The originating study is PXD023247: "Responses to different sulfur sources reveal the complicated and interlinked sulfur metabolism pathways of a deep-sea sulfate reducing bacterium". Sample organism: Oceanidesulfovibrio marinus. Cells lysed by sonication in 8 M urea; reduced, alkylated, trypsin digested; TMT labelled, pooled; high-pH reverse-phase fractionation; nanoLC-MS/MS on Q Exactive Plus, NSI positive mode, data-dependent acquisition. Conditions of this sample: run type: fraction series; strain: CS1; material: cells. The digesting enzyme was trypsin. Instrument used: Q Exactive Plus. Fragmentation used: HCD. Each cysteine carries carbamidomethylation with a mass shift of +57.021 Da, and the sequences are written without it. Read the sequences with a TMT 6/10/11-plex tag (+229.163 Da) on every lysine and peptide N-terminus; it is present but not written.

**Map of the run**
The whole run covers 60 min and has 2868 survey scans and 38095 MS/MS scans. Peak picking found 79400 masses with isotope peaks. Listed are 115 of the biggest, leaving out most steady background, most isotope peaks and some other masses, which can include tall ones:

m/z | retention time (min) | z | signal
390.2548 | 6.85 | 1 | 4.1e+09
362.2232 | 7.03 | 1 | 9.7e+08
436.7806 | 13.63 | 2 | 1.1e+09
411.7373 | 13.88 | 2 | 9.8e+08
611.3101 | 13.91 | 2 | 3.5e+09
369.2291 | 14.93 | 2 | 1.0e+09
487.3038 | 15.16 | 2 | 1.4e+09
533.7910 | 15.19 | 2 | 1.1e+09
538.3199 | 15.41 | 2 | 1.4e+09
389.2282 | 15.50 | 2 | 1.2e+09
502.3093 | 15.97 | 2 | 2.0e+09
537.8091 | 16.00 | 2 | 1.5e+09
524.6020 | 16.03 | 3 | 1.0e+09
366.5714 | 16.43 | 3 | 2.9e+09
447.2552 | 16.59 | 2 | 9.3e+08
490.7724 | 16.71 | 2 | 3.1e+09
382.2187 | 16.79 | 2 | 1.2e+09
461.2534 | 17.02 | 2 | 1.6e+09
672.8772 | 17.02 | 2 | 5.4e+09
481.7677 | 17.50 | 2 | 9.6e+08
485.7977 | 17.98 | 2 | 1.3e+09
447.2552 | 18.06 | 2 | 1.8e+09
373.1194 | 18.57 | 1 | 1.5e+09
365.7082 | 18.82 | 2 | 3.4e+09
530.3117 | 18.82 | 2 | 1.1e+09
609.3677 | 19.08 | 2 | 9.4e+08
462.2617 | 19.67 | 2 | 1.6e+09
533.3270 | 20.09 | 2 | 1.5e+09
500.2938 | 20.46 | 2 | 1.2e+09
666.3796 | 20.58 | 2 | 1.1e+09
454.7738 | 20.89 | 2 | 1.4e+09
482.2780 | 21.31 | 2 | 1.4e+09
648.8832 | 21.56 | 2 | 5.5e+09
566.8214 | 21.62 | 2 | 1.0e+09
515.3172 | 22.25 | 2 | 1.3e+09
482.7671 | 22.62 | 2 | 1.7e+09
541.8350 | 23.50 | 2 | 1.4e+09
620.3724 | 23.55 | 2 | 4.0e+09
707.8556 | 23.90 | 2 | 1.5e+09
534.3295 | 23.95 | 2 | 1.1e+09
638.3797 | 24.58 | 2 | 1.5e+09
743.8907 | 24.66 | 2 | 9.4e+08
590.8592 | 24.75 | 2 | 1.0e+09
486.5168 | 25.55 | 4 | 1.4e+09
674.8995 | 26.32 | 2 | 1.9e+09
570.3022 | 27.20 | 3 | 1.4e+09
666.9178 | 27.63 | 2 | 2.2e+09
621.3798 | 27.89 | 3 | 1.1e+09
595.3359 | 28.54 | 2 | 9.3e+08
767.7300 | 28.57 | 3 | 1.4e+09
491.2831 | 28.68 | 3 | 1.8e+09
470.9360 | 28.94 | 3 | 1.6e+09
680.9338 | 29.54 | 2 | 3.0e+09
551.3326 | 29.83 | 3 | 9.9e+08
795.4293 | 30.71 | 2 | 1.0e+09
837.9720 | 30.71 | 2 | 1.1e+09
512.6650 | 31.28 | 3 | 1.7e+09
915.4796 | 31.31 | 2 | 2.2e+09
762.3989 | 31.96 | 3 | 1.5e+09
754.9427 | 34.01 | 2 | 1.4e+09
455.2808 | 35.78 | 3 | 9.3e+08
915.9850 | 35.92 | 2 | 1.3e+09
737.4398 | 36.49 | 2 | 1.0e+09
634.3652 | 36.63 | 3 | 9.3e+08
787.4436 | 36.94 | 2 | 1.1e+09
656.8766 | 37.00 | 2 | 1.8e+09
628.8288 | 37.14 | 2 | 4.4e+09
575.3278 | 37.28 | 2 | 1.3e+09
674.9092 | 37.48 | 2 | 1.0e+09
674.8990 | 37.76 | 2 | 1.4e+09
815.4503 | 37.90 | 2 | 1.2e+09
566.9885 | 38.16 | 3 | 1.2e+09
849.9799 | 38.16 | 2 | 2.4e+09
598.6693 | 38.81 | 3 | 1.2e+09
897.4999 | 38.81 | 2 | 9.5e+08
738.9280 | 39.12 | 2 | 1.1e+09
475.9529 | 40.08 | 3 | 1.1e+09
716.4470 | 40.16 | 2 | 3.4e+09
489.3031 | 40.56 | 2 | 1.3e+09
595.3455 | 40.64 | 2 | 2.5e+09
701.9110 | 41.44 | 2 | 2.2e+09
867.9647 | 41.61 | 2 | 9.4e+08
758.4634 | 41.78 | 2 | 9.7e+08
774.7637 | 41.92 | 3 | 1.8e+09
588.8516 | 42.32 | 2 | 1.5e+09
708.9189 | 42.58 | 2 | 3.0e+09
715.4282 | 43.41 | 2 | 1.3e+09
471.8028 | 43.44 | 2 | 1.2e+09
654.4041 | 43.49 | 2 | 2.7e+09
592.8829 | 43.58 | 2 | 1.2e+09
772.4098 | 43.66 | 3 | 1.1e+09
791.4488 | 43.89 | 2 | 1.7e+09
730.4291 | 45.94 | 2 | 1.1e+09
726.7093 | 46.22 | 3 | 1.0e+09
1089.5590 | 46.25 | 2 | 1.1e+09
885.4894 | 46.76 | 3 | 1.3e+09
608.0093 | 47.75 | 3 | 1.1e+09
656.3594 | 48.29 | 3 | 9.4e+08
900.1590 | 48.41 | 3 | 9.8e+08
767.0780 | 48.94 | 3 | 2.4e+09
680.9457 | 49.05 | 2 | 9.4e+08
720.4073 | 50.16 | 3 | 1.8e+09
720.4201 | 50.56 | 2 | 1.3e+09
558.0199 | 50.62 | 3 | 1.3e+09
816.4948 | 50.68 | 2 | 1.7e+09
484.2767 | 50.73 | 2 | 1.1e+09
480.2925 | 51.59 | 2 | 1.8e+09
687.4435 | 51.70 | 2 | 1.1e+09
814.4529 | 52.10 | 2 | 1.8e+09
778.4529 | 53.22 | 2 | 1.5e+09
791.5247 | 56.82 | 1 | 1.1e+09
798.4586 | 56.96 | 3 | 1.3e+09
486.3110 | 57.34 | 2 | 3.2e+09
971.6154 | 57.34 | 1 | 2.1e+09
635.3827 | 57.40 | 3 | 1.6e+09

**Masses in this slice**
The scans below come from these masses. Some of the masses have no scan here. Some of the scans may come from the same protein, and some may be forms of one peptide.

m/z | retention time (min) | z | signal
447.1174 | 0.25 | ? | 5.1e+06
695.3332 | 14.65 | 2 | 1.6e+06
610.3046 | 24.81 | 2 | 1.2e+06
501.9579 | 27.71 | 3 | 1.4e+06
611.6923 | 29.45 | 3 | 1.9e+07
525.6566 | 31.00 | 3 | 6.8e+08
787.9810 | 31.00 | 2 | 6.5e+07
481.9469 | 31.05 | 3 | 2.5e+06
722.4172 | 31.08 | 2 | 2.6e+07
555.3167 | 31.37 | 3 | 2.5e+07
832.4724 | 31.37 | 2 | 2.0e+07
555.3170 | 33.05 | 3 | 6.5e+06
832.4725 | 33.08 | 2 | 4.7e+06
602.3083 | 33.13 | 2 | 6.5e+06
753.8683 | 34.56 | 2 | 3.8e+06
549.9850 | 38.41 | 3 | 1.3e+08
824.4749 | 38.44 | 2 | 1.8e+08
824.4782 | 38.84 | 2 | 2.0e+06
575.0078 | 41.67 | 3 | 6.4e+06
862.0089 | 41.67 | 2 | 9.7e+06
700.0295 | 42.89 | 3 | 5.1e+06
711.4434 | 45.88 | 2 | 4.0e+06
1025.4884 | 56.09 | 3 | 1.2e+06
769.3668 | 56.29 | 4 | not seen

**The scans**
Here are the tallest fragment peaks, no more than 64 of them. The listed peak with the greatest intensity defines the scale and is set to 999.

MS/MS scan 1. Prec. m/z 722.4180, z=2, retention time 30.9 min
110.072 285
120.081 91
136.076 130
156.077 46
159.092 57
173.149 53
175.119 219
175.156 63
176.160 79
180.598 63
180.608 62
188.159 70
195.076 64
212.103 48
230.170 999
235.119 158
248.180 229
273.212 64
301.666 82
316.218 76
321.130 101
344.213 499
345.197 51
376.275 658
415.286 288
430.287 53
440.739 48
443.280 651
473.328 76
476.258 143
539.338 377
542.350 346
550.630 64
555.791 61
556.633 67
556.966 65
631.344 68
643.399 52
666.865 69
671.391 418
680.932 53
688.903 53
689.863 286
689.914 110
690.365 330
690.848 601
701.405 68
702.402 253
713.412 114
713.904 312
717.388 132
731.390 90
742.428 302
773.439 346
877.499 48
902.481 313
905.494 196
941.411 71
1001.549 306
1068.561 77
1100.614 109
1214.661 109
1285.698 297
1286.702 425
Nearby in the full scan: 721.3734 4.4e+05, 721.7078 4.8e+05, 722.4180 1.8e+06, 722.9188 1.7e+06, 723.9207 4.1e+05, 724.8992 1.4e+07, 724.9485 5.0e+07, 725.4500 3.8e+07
What it could be:
#1 NVVEAYYK (prob. 99%)
Fragment matches:
immonium Y 136.076
cleaved tag 230.170
a1 316.218
b1 344.213
y1 376.275
a2 415.286
b2 443.280
y2 539.338
b3 542.350
a4 643.399
b4 671.391
y3 702.402
prec-H2O(2+) 713.412
prec-NH3(2+) 713.904
b5 742.428
y4 773.439
a6 877.499
y5 902.481
b6 905.494
y6 1001.549
b7 1068.561
y7 1100.614

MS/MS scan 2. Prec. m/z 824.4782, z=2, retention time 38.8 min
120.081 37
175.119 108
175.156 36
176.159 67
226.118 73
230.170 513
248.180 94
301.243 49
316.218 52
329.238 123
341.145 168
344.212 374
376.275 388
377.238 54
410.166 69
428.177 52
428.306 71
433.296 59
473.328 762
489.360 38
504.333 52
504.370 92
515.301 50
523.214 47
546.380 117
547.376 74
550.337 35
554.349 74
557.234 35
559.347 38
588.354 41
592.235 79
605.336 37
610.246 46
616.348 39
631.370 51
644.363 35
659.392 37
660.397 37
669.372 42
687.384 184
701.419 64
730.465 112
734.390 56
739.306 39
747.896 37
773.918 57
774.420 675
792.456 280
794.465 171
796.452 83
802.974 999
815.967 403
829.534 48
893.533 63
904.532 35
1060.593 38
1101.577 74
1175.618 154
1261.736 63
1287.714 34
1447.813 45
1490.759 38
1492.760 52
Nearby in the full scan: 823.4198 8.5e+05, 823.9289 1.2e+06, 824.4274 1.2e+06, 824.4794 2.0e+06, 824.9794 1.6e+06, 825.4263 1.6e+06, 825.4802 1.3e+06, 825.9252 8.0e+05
What it could be:
#1 VVMTTALDDPK (prob. 98%)
Fragment matches:
cleaved tag 230.170
a1 301.243
b1 329.238
y1 376.275
b2 428.306
y2 473.328
b3 559.347
y3 588.354
b4 660.397
prec-NH3(2+) 815.967
b8 1060.593
b9 1175.618

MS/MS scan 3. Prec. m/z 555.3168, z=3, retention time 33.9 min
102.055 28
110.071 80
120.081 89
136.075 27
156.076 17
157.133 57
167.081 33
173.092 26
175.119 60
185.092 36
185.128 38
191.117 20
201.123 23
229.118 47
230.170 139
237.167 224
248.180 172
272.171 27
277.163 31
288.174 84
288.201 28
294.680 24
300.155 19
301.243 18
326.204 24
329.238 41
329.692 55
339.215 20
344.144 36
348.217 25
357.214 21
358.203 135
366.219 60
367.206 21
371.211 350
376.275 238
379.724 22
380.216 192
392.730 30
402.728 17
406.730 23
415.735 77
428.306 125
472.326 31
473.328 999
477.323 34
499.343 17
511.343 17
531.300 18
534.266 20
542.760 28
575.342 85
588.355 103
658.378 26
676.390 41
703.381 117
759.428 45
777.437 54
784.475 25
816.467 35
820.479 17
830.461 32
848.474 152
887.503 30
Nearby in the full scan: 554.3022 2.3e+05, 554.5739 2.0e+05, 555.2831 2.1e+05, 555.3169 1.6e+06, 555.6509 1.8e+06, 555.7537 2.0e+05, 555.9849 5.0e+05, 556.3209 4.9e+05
Compared with scan 2, this peptide measures about 15.99 Da heavier. The peaks in common include scan 2's b1, b2, y1, y2 and y3. Shifted by that mass: scan 2's b3 to 575.342, b4 to 676.390.
What it could be:
#1 VVM(ox)TTALDDPK (prob. 99%)
Fragment matches:
internal-AL-CO 157.133
internal-TA 173.092
internal-AL 185.128
internal-LD-CO 201.123
internal-LD 229.118
cleaved tag 230.170
y2(2+) 237.167
y3(2+) 294.680
internal-ALD 300.155
a1 301.243
b1 329.238
internal-LDD 344.144
y1 376.275
b2 428.306
y2 473.328
b3-CH4SO 511.343
b3 575.342
y3 588.355
b4-H2O 658.378
b4 676.390
y4 703.381
b5-H2O 759.428
b5 777.437
b6-CH4SO 784.475
y5 816.467
a6 820.479
b6-H2O 830.461
b6 848.474
y6 887.503

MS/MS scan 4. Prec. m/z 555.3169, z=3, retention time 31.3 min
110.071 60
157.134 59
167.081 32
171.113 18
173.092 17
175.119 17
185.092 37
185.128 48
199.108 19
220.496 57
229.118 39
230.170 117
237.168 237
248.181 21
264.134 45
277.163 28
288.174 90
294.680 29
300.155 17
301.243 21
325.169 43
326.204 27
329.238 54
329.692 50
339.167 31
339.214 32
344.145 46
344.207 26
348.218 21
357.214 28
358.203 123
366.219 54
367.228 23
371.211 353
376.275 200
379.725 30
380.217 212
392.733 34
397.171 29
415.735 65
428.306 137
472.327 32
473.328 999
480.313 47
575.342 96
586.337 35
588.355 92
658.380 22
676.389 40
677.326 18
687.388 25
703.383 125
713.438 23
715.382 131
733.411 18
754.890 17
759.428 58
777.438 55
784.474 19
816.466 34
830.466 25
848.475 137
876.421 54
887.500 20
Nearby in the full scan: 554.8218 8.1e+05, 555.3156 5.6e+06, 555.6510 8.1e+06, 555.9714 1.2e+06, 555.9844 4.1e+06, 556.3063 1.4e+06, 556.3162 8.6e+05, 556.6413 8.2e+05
The same precursor as scan 3, but 3 min earlier. Recurring here: that scan's y1, y2, y2(2+), y3, y3(2+), y4, y5 and y6.
What it could be:
#1 VVM(ox)TTALDDPK (prob. 99%)
Fragment matches:
internal-AL-CO 157.134
internal-TA 173.092
internal-AL 185.128
internal-LD 229.118
cleaved tag 230.170
y2(2+) 237.168
y3(2+) 294.680
internal-ALD 300.155
a1 301.243
b1 329.238
internal-LDD 344.145
y1 376.275
b2 428.306
y2 473.328
b3 575.342
y3 588.355
b4-H2O 658.380
b4 676.389
y4 703.383
b5-CH4SO 713.438
b5-H2O 759.428
b5 777.438
b6-CH4SO 784.474
y5 816.466
b6-H2O 830.466
b6 848.475
y6 887.500

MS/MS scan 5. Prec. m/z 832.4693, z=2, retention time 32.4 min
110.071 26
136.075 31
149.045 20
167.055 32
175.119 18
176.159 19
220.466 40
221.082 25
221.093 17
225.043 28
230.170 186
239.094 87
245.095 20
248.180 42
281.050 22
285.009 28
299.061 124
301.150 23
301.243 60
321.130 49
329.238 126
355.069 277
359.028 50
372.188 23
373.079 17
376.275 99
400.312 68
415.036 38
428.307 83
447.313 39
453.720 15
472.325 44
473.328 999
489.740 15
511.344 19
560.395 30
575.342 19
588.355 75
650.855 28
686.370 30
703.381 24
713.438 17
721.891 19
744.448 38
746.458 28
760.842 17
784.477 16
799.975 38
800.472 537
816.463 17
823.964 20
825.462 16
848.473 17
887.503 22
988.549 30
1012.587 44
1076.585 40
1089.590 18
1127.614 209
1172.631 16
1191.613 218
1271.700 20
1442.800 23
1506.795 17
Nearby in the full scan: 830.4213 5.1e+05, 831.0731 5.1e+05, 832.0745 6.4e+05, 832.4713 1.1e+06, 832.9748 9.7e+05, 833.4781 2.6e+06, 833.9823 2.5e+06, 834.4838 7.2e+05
The same neutral mass as scan 3, in a different charge state. Shared peaks include scan 3's b3, b6, y1, y2, y3, y4, y5 and y6.
What it could be:
#1 VVM(ox)TTALDDPK (prob. 99%)
Fragment matches:
cleaved tag 230.170
a1 301.243
b1 329.238
y1 376.275
a2 400.312
b2 428.307
y2 473.328
b3-CH4SO 511.344
b3 575.342
y3 588.355
y4 703.381
b5-CH4SO 713.438
b6-CH4SO 784.477
prec-CH4SO(2+) 800.472
y5 816.463
prec-NH3(2+) 823.964
b6 848.473
y6 887.503
y7 988.549
b8-CH4SO 1012.587
b8 1076.585
y8 1089.590
b9-CH4SO 1127.614
y9-CH4SO 1172.631
b9 1191.613
y10-CH4SO 1271.700

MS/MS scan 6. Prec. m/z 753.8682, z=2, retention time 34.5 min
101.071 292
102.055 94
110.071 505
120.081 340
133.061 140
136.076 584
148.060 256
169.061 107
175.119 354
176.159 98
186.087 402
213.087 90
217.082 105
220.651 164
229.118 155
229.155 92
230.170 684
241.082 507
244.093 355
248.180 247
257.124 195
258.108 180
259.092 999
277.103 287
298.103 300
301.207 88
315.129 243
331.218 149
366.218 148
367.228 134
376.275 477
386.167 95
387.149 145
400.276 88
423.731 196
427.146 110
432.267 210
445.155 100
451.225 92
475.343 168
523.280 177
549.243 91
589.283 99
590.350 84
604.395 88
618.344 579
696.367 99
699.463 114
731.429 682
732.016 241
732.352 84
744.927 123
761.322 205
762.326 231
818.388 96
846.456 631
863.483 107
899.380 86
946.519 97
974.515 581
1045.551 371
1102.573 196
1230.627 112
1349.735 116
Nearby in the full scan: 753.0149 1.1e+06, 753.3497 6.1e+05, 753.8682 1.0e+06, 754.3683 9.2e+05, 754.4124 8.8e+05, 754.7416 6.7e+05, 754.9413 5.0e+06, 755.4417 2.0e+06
What it could be:
#1 TTWLDQAGQEE (prob. 99%)
Fragment matches:
immonium Q 101.071
immonium E 102.055
y1 148.060
cleaved tag 230.170
internal-QAG 257.124
y2-H2O 259.092
y2 277.103
internal-DQA 315.129
b1 331.218
internal-AGQE 386.167
y3-H2O 387.149
b2 432.267
y4-NH3 445.155
a3 590.350
b3 618.344
b4 731.429
b5 846.456
a6 946.519
b6 974.515
b7 1045.551
b8 1102.573
b9 1230.627

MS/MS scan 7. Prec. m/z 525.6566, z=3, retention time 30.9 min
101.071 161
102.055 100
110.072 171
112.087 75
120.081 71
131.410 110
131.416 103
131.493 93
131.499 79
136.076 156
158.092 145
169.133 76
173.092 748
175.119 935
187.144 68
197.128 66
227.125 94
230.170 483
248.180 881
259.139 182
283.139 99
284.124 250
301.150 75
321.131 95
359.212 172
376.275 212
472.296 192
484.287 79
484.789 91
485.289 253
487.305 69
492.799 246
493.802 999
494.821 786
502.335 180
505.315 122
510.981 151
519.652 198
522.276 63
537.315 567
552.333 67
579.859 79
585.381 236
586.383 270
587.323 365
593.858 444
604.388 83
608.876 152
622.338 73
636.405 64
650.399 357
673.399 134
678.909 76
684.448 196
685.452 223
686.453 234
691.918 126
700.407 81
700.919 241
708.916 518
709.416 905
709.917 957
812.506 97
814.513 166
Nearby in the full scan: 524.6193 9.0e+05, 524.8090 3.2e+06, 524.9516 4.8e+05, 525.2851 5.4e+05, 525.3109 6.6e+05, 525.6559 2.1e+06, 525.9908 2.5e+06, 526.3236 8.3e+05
What it could be:
#1 ELDKEILTR (prob. 99%)
Fragment matches:
immonium E 102.055
immonium R-NH3 112.087
y1-NH3 158.092
y1 175.119
cleaved tag 230.170
y2-NH3 259.139
b1 359.212
b2 472.296
y6(2+) 494.821
y4 502.335
prec-H2O(3+) 519.652
b5(2+) 537.315
y7(2+) 552.333
b3 587.323
b6(2+) 593.858
y8(2+) 608.876
b7(2+) 650.399
b8-H2O(2+) 691.918
b8(2+) 700.919

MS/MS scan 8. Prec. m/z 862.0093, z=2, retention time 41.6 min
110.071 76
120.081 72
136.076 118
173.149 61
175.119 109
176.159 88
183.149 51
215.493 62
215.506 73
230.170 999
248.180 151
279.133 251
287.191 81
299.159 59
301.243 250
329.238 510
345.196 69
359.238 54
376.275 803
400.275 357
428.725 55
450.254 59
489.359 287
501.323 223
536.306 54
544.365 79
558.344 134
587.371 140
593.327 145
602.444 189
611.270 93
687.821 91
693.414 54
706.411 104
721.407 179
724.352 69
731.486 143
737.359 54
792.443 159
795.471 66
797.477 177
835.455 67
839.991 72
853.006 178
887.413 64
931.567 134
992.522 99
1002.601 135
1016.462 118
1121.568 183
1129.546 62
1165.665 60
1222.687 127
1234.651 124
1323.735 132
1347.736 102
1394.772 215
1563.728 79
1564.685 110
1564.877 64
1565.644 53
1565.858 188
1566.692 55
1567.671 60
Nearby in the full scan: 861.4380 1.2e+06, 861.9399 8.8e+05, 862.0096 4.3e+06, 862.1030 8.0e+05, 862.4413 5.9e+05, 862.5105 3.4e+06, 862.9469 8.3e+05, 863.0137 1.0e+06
What it could be:
#1 VATGYAAEEILK (prob. 99%)
Fragment matches:
immonium Y 136.076
cleaved tag 230.170
a1 301.243
b1 329.238
y1 376.275
b2 400.275
y2 489.359
b3 501.323
b4 558.344
y3 602.444
a5 693.414
b5 721.407
y4 731.486
b6 792.443
prec-H2O(2+) 853.006
y6 931.567
b8 992.522
y7 1002.601
b9 1121.568
y8 1165.665
y9 1222.687
b10 1234.651
y10 1323.735
b11 1347.736
y11 1394.772

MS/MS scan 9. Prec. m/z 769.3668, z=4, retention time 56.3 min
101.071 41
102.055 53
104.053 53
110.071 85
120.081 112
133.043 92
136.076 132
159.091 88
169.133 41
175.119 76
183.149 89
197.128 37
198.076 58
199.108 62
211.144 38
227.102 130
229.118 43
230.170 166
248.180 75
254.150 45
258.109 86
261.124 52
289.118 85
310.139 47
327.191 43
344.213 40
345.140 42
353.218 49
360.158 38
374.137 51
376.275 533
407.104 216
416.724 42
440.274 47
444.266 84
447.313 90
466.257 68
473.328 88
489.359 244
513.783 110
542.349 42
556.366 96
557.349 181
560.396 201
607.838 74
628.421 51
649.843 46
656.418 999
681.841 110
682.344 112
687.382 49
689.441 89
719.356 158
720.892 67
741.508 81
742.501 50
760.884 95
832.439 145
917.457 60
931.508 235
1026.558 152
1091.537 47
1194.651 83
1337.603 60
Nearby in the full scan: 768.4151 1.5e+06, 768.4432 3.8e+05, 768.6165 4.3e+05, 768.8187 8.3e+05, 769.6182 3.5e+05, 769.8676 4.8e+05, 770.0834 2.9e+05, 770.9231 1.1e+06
What it could be:
#1 NPYDLVCMDIMMPEM(ox)DGQEALK (prob. 85%)
#2 NPYDLVCMDIM(ox)MPEMDGQEALK (prob. 5%)
#3 NPYDLVCMDIMM(ox)PEMDGQEALK (prob. 5%)
Fragment matches (first sequence):
immonium Q 101.071
immonium E 102.055
immonium M 104.053
immonium C(cam) 133.043
immonium Y 136.076
cleaved tag 230.170
b1 344.213
internal-MDI 360.158
internal-PEM(ox) 374.137
y1 376.275
internal-CMD 407.104
y2 489.359
y3 560.396
y10-CH4SO(2+) 649.843
y10(2+) 681.841
y10(2+) 13C 682.344
y4 689.441
b4 719.356
b5 832.439
b6 931.508
b7 1091.537
b9 1337.603

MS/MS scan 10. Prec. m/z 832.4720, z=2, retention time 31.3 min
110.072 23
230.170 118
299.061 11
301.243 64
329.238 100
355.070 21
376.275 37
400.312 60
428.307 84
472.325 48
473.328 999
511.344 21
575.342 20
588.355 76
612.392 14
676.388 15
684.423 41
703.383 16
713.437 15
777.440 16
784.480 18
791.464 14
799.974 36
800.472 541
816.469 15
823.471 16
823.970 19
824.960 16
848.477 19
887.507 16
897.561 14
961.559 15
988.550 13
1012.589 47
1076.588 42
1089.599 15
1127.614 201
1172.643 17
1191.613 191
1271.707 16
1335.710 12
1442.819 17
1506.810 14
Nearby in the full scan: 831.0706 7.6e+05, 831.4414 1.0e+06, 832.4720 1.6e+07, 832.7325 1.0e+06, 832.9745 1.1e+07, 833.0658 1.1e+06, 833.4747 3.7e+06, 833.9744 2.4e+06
Same neutral mass as scan 4, at another charge and at about the same time. Shared peaks include that scan's b5, b6, y1, y2, y3, y4, y5 and y6.
What it could be:
#1 VVM(ox)TTALDDPK (prob. 99%)
Fragment matches:
cleaved tag 230.170
a1 301.243
b1 329.238
y1 376.275
a2 400.312
b2 428.307
y2 473.328
b3-CH4SO 511.344
b3 575.342
y3 588.355
b4-CH4SO 612.392
b4 676.388
y4 703.383
b5-CH4SO 713.437
b5 777.440
b6-CH4SO 784.480
prec-CH4SO(2+) 800.472
y5 816.469
prec-H2O(2+) 823.471
prec-H2O(2+) 13C 823.970
b6 848.477
y6 887.507
b7-CH4SO 897.561
b7 961.559
y7 988.550
b8-CH4SO 1012.589
b8 1076.588
y8 1089.599
b9-CH4SO 1127.614
y9-CH4SO 1172.643
b9 1191.613
y10-CH4SO 1271.707
y10 1335.710

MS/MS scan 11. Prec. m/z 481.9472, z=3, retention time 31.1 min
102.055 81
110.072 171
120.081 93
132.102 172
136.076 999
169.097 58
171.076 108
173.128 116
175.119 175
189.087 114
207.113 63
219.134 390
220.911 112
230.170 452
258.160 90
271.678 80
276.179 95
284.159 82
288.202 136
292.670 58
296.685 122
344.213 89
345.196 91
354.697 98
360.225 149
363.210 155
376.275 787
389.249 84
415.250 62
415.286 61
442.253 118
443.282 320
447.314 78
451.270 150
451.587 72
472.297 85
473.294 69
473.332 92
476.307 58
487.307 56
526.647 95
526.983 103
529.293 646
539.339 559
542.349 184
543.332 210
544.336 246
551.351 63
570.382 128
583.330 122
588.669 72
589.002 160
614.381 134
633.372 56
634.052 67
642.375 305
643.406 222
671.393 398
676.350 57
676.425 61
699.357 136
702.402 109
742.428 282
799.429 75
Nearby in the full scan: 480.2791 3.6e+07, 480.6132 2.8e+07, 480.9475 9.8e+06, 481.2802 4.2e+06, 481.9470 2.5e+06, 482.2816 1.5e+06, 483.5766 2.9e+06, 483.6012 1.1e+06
The same neutral mass as scan 1, in a different charge state and at about the same time. Recurring here: that scan's b1, b2, b3, b4, b5, y1, y2 and y3.
What it could be:
#1 NVVEAYYK (prob. 99%)
Fragment matches:
immonium E 102.055
immonium Y 136.076
cleaved tag 230.170
b1 344.213
y1 376.275
a2 415.286
b2 443.282
y2 539.339
b3 542.349
b4 671.393
y3 702.402
b5 742.428

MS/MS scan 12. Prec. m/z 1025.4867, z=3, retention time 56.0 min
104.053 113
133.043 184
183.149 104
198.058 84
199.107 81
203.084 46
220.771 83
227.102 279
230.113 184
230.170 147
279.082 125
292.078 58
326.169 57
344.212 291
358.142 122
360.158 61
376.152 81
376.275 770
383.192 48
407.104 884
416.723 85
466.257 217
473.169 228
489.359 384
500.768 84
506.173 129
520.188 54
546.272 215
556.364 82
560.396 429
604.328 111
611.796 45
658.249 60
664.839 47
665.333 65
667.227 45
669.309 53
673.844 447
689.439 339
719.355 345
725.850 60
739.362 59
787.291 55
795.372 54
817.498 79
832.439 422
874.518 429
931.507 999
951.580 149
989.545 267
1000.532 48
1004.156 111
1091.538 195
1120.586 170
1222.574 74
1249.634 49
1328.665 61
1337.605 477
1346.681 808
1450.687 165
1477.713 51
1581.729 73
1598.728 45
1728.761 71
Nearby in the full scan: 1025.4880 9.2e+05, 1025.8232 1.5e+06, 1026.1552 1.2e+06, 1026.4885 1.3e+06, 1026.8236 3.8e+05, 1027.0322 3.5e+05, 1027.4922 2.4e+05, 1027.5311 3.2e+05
Same neutral mass as scan 9, in a different charge state and at about the same time. A modification may sit on another residue here, which would move the fragments between the two sites. Recurring here: scan 9's b5, b6, b7, b9, y1, y2, y3 and y4.
What it could be:
#1 NPYDLVCMDIMM(ox)PEMDGQEALK (prob. 50%)
#2 NPYDLVCMDIM(ox)MPEMDGQEALK (prob. 45%)
Fragment matches (first sequence):
immonium M 104.053
immonium C(cam) 133.043
internal-PE-CO 199.107
internal-PE 227.102
cleaved tag 230.170
internal-MM(ox) 279.082
internal-CM 292.078
b1 344.212
internal-PEM 358.142
internal-MDI 360.158
internal-PYD 376.152
y1 376.275
internal-CMD 407.104
internal-PEMD 473.169
y2 489.359
internal-VCMD 506.173
internal-CMDI 520.188
y3 560.396
b3 604.328
internal-PEMDGQ 658.249
y10-H2O(2+) 664.839
y10-NH3(2+) 665.333
y10(2+) 673.844
y4 689.439
b4 719.355
y5 817.498
b5 832.439
y6 874.518
b6 931.507
y7 989.545
prec-CH4SO(3+) 1004.156
b7 1091.538
y8 1120.586
b8 1222.574
y9 1249.634
y10-H2O 1328.665
b9 1337.605
y10 1346.681
b10 1450.687
b11 1581.729
b12 1728.761

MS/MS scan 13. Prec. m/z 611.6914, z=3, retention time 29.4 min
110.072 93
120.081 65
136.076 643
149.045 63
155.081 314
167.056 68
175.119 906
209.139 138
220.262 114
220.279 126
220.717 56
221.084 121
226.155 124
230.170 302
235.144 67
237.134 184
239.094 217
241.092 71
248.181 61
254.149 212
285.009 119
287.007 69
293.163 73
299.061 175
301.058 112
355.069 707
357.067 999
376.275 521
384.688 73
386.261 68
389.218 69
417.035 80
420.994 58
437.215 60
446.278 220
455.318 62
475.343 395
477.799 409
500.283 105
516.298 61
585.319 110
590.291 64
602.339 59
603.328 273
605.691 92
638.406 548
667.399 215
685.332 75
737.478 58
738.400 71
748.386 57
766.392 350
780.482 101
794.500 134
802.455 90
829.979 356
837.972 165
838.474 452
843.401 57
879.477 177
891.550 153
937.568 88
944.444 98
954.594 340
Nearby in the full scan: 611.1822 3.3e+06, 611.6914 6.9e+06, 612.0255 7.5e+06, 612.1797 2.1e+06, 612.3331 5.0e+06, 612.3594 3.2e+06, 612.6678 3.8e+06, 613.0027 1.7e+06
What it could be:
#1 GGATSYIPKPIDR (prob. 99%)
Fragment matches:
immonium Y 136.076
y1 175.119
cleaved tag 230.170
y6(2+) 477.799
y4 500.283
b4 516.298
b5-H2O 585.319
b5 603.328
prec-H2O(3+) 605.691
b9(2+) 667.399
a6 738.400
b6-H2O 748.386
b6 766.392
internal-PKPID 780.482
b12(2+) 829.979
b7 879.477
y6-NH3 937.568
y6 954.594

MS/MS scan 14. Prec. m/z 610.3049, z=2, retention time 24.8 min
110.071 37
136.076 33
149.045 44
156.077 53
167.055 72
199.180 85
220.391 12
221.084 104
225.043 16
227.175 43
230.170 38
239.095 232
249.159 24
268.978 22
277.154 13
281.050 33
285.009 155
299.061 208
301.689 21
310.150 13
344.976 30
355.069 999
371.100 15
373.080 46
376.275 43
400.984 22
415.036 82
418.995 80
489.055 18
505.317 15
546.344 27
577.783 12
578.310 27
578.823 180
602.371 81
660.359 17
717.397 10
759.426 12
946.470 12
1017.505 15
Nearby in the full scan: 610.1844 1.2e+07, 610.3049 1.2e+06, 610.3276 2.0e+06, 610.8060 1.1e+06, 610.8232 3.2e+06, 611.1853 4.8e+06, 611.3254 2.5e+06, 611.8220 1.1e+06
What it could be:
#1 ADMIVM(ox)GTH (prob. 50%)
Fragment matches:
immonium H 110.071
y1 156.077
cleaved tag 230.170
b4 660.359
b5 759.426

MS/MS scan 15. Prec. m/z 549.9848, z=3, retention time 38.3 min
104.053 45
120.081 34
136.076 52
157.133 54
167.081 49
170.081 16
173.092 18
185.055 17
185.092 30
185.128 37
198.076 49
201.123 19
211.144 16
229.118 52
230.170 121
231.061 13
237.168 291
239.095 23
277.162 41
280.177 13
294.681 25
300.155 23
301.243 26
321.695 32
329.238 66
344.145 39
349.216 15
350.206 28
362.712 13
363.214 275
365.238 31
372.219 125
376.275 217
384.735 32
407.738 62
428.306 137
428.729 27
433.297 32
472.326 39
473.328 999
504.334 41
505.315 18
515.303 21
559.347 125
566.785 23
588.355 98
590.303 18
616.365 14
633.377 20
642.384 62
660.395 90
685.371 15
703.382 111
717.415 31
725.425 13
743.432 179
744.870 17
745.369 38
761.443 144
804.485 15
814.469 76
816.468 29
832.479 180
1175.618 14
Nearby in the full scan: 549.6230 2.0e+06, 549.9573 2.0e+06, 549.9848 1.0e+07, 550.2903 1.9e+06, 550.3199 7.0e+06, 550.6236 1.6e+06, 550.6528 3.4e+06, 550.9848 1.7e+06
Same neutral mass as scan 2, in a different charge state. The peaks in common include scan 2's b1, b2, b3, b4, b9, y1, y2 and y3.
What it could be:
#1 VVMTTALDDPK (prob. 99%)
Fragment matches:
immonium M 104.053
internal-AL-CO 157.133
internal-TA 173.092
internal-AL 185.128
internal-LD-CO 201.123
internal-LD 229.118
cleaved tag 230.170
internal-DD 231.061
y2(2+) 237.168
y3(2+) 294.681
internal-ALD 300.155
a1 301.243
b1 329.238
internal-LDD 344.145
y1 376.275
b2 428.306
y2 473.328
b3 559.347
y3 588.355
b4-H2O 642.384
b4 660.395
y4-H2O 685.371
y4 703.382
b5-H2O 743.432
b5 761.443
a6 804.485
b6-H2O 814.469
y5 816.468
b6 832.479
b9 1175.618

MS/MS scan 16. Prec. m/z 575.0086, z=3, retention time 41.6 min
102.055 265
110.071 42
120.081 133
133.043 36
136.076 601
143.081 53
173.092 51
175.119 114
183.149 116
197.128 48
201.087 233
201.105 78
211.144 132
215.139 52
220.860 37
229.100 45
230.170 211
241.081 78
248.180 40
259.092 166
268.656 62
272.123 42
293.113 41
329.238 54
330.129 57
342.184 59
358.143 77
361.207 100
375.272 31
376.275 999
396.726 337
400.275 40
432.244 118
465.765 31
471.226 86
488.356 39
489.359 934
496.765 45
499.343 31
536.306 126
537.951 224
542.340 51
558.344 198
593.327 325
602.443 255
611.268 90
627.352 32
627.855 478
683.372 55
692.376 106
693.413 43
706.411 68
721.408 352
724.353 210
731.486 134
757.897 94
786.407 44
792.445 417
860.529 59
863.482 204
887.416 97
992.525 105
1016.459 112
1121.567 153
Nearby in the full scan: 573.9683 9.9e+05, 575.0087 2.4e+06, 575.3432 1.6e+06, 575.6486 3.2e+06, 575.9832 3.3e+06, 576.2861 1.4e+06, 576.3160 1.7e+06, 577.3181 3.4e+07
Same neutral mass as scan 8, in a different charge state and at about the same time. The peaks in common include scan 8's b5, b6, b8, b9, y1, y2, y3 and y4.
What it could be:
#1 VATGYAAEEILK (prob. 99%)
Fragment matches:
immonium E 102.055
immonium Y 136.076
internal-AA 143.081
internal-AT 173.092
internal-AE 201.087
cleaved tag 230.170
internal-EE-H2O 241.081
internal-EE 259.092
internal-AAE 272.123
b1 329.238
internal-AEE 330.129
y1 376.275
b2 400.275
y2 489.359
b4 558.344
y3 602.443
a5 693.413
b5 721.408
y4 731.486
b6 792.445
y5 860.529
b7 863.482
b8 992.525
b9 1121.567

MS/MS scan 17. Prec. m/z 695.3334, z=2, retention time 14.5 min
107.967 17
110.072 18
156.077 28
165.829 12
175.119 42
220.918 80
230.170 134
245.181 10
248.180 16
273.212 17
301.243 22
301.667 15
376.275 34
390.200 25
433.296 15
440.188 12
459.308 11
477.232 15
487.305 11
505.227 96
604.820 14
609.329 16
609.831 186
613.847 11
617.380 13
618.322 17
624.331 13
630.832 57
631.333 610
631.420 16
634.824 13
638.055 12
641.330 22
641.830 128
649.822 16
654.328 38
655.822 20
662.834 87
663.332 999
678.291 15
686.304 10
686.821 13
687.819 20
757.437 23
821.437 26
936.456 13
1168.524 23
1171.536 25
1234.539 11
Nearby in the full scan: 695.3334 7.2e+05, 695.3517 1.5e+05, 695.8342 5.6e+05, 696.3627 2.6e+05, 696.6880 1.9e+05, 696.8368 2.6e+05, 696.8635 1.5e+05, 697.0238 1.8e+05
What it could be: no confident match

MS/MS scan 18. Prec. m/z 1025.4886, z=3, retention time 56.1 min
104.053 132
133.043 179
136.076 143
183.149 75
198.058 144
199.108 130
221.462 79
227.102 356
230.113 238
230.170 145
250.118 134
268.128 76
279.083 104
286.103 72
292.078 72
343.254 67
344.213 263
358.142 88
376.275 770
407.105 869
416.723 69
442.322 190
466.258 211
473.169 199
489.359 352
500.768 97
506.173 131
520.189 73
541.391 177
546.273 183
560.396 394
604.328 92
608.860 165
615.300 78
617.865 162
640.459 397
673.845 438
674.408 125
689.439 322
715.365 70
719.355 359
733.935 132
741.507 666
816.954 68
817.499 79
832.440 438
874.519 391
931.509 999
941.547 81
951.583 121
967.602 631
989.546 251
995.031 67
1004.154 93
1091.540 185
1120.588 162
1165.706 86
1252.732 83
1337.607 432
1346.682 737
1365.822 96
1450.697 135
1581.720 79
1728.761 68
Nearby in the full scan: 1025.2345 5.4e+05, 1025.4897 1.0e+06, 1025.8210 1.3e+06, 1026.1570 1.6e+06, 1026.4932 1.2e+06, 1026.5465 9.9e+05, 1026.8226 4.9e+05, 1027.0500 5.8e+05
The same neutral mass as scan 9, at another charge and at about the same time. A modification may sit on another residue here, which would move the fragments between the two sites. Shared peaks include scan 9's b5, b6, b7, b9, y1, y2, y3 and y4.
What it could be:
#1 NPYDLVCMDIMM(ox)PEMDGQEALK (prob. 70%)
#2 NPYDLVCMDIM(ox)MPEMDGQEALK (prob. 30%)
Fragment matches (first sequence):
immonium M 104.053
immonium C(cam) 133.043
immonium Y 136.076
internal-PE-CO 199.108
internal-PE 227.102
cleaved tag 230.170
internal-MM(ox) 279.083
internal-CM 292.078
b1 344.213
internal-PEM 358.142
y1 376.275
internal-CMD 407.105
internal-PEMD 473.169
y2 489.359
internal-VCMD 506.173
internal-CMDI 520.189
y3 560.396
b3 604.328
y10(2+) 673.845
y4 689.439
b4 719.355
y5 817.499
b5 832.440
y6 874.519
b6 931.509
y7 989.546
prec-CH4SO(3+) 1004.154
b7 1091.540
y8 1120.588
b9 1337.607
y10 1346.682
b10 1450.697
b11 1581.720
b12 1728.761

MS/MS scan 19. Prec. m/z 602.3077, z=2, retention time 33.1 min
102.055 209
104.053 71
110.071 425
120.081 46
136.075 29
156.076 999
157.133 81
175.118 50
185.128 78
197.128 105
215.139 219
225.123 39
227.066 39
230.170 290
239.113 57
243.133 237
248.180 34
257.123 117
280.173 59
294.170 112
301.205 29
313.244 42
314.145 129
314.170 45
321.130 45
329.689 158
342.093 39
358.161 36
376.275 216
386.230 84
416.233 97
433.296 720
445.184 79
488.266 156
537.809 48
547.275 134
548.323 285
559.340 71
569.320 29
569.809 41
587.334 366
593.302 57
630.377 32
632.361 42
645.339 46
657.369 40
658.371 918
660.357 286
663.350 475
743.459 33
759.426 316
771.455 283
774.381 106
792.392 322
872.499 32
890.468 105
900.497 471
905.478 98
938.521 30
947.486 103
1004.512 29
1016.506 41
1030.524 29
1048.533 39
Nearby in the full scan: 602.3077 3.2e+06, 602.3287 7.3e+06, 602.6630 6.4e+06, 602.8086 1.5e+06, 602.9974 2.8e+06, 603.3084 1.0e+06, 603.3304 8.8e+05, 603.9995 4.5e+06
What it could be:
#1 ADMIVMGTH (prob. 99%)
Fragment matches:
immonium M 104.053
immonium H 110.071
y1 156.076
cleaved tag 230.170
y2-H2O 239.113
y2 257.123
b1 301.205
y3 314.145
b2 416.233
y4 445.184
b3 547.275
prec-H2O(2+) 593.302
a4 632.361
b4 660.357
b5 759.426
b6 890.468
b7 947.486
b8-H2O 1030.524
b8 1048.533

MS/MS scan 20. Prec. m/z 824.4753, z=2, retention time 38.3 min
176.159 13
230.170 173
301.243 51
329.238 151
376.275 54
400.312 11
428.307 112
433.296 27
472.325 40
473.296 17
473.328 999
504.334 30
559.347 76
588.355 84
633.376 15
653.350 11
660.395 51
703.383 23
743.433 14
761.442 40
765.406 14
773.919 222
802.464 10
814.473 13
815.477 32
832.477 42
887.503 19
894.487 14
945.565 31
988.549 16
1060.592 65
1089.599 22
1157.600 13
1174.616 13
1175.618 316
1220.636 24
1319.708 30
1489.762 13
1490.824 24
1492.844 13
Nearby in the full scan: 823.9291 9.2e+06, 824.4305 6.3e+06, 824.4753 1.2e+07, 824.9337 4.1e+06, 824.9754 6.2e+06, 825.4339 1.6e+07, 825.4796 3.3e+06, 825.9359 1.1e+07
The same neutral mass as scan 15, in a different charge state and at about the same time. Shared peaks include scan 15's b4, b5, b6, b9, y1, y2, y3 and y4.
What it could be:
#1 VVMTTALDDPK (prob. 99%)
Fragment matches:
cleaved tag 230.170
a1 301.243
b1 329.238
y1 376.275
a2 400.312
b2 428.307
y2 473.328
b3 559.347
y3 588.355
b4 660.395
y4 703.383
b5-H2O 743.433
b5 761.442
b6-H2O 814.473
b6 832.477
y6 887.503
b7 945.565
y7 988.549
b8 1060.592
y8 1089.599
b9-H2O 1157.600
b9 1175.618
y9 1220.636
y10 1319.708

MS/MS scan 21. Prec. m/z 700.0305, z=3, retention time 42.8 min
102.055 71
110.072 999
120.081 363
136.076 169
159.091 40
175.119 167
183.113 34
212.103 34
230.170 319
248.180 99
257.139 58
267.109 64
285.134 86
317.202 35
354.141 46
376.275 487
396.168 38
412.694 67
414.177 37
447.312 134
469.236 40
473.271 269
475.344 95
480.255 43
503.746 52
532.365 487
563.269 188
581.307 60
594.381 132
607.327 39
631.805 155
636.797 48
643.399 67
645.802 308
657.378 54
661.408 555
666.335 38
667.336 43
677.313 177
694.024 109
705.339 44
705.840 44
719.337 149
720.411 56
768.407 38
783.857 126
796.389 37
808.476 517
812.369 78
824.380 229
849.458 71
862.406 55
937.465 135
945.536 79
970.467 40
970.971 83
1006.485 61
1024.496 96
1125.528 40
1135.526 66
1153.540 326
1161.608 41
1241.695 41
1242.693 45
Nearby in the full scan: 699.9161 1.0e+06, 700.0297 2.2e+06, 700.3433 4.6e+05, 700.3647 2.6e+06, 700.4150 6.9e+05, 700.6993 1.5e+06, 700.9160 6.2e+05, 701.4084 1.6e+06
What it could be:
#1 SMDNFLSEHFEGVK (prob. 99%)
Fragment matches:
immonium E 102.055
immonium H 110.072
immonium F 120.081
cleaved tag 230.170
internal-HF-CO 257.139
internal-EH 267.109
internal-HF 285.134
b1 317.202
internal-SEH 354.141
y1 376.275
internal-EHF-H2O 396.168
internal-EHF 414.177
y6(2+) 473.271
y2 475.344
y3 532.365
b3 563.269
y8(2+) 581.307
b9-H2O(2+) 636.797
y4-H2O 643.399
b9(2+) 645.802
y4 661.408
b4 677.313
prec-H2O(3+) 694.024
b10(2+) 719.337
y11(2+) 768.407
b11(2+) 783.857
a5 796.389
y5 808.476
b12(2+) 812.369
b5 824.380
b6 937.465
y6 945.536
b7-H2O 1006.485
b7 1024.496
b8-H2O 1135.526
b8 1153.540
y8 1161.608

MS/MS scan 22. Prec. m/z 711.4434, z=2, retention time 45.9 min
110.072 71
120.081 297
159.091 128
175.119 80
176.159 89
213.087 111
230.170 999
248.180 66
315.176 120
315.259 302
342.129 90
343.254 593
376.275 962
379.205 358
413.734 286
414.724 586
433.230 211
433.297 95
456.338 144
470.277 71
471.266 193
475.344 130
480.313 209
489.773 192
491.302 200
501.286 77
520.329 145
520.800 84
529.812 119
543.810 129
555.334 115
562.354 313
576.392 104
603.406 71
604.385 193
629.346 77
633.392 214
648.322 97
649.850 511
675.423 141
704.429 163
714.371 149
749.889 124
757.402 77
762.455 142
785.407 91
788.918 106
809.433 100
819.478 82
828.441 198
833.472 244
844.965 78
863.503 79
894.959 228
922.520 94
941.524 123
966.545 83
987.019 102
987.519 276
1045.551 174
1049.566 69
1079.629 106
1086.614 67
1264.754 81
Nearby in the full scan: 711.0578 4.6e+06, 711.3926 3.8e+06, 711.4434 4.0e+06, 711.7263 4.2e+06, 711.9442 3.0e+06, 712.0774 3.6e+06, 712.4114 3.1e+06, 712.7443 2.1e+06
What it could be:
#1 ILFGSVAEK (prob. 98%)
Fragment matches:
immonium F 120.081
cleaved tag 230.170
a1 315.259
b1 343.254
y1 376.275
b2 456.338
b3 603.406
y4 675.423
y5 762.455
y6 819.478
y7 966.545
y8 1079.629

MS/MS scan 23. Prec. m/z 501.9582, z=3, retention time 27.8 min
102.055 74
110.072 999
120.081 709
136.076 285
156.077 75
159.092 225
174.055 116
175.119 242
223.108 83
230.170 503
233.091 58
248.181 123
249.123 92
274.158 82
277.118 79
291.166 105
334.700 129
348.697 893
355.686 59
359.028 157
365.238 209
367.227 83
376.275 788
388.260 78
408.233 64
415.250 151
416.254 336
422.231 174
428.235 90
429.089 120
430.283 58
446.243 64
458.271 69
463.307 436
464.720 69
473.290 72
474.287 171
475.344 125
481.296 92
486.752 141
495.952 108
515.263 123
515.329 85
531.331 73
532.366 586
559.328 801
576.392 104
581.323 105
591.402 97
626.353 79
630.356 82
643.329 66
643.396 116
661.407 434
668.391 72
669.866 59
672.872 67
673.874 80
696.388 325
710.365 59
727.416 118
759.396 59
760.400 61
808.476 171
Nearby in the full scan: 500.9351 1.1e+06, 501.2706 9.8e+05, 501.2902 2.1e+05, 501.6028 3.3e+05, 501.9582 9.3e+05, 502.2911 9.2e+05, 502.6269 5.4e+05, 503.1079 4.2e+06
Relative to scan 21, this peptide measures about 594.22 Da lighter. Shared peaks include scan 21's y1, y2, y3, y4 and y5. Shifted by that mass, divided by the ion's charge: scan 21's b7 to 430.283 (b2 here), b8 to 559.328 (b3 here), b9(2+) to 348.697 (b4(2+) here), b10(2+) to 422.231 (b5(2+) here), b11(2+) to 486.752 (b6(2+) here).
What it could be:
#1 LSEHFEGVK (prob. 99%)
Fragment matches:
immonium E 102.055
immonium H 110.072
immonium F 120.081
cleaved tag 230.170
internal-FE-CO 249.123
internal-FE 277.118
b4(2+) 348.697
y1 376.275
b5(2+) 422.231
b2 430.283
y2 475.344
b6(2+) 486.752
prec-H2O(3+) 495.952
b7(2+) 515.263
a3 531.331
y3 532.366
b3 559.328
y4-H2O 643.396
y4 661.407
a4 668.391
b4 696.388
y5 808.476

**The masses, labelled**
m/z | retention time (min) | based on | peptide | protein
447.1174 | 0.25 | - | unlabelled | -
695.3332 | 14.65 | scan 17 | unlabelled | -
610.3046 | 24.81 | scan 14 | ADMIVM(ox)GTH (uncertain) | Universal stress protein (A0A6P1ZEU8), if the peptide is right
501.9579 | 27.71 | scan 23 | LSEHFEGVK | Universal stress protein (A0A6P1ZEU8)
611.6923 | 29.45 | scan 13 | GGATSYIPKPIDR | Response regulator (A0A6P1ZPW9)
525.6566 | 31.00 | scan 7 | ELDKEILTR | Uncharacterized protein (A0A6P1ZGG5)
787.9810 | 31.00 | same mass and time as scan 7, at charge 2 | ELDKEILTR | Uncharacterized protein (A0A6P1ZGG5)
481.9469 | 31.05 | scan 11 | NVVEAYYK | Response regulator (A0A6P1ZPW9)
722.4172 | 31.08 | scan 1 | NVVEAYYK | Response regulator (A0A6P1ZPW9)
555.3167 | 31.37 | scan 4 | VVM(ox)TTALDDPK | Response regulator (A0A6P1ZPW9)
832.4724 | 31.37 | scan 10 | VVM(ox)TTALDDPK | Response regulator (A0A6P1ZPW9)
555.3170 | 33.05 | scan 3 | VVM(ox)TTALDDPK | Response regulator (A0A6P1ZPW9)
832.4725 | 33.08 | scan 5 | VVM(ox)TTALDDPK | Response regulator (A0A6P1ZPW9)
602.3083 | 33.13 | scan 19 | ADMIVMGTH | Universal stress protein (A0A6P1ZEU8)
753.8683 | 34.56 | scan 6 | TTWLDQAGQEE | Uncharacterized protein (A0A6P1ZGG5)
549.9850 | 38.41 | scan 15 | VVMTTALDDPK | Response regulator (A0A6P1ZPW9)
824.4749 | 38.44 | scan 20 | VVMTTALDDPK | Response regulator (A0A6P1ZPW9)
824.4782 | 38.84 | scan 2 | VVMTTALDDPK | Response regulator (A0A6P1ZPW9)
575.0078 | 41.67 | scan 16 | VATGYAAEEILK | Universal stress protein (A0A6P1ZEU8)
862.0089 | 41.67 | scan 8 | VATGYAAEEILK | Universal stress protein (A0A6P1ZEU8)
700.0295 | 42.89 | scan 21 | SMDNFLSEHFEGVK | Universal stress protein (A0A6P1ZEU8)
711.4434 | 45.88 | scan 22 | ILFGSVAEK | Universal stress protein (A0A6P1ZEU8)
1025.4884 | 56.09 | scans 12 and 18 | NPYDLVCMDIMM(ox)PEMDGQEALK (site uncertain) | Response regulator (A0A6P1ZPW9)
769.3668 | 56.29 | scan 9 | NPYDLVCMDIMMPEM(ox)DGQEALK (site uncertain) | Response regulator (A0A6P1ZPW9)

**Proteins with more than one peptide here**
- Scans 1, 2, 3, 4, 5, 9, 10, 11, 12, 13, 15, 18 and 20: 4 peptides of Response regulator (DQK91_01115, A0A6P1ZPW9). These scans cover residues 47-68 and 87-118 of its 132 residues.
- Scans 6 and 7: 2 peptides of Uncharacterized protein (DQK91_13170, A0A6P1ZGG5). These scans cover residues 22-30 and 89-99 of its 99 residues.
- Scans 8, 16, 19, 21, 22 and 23: 5 peptides of Universal stress protein (DQK91_14600, A0A6P1ZEU8). These scans cover residues 71-84, 89-100, 107-115 and 123-131 of its 147 residues. Scan 14 may belong here too.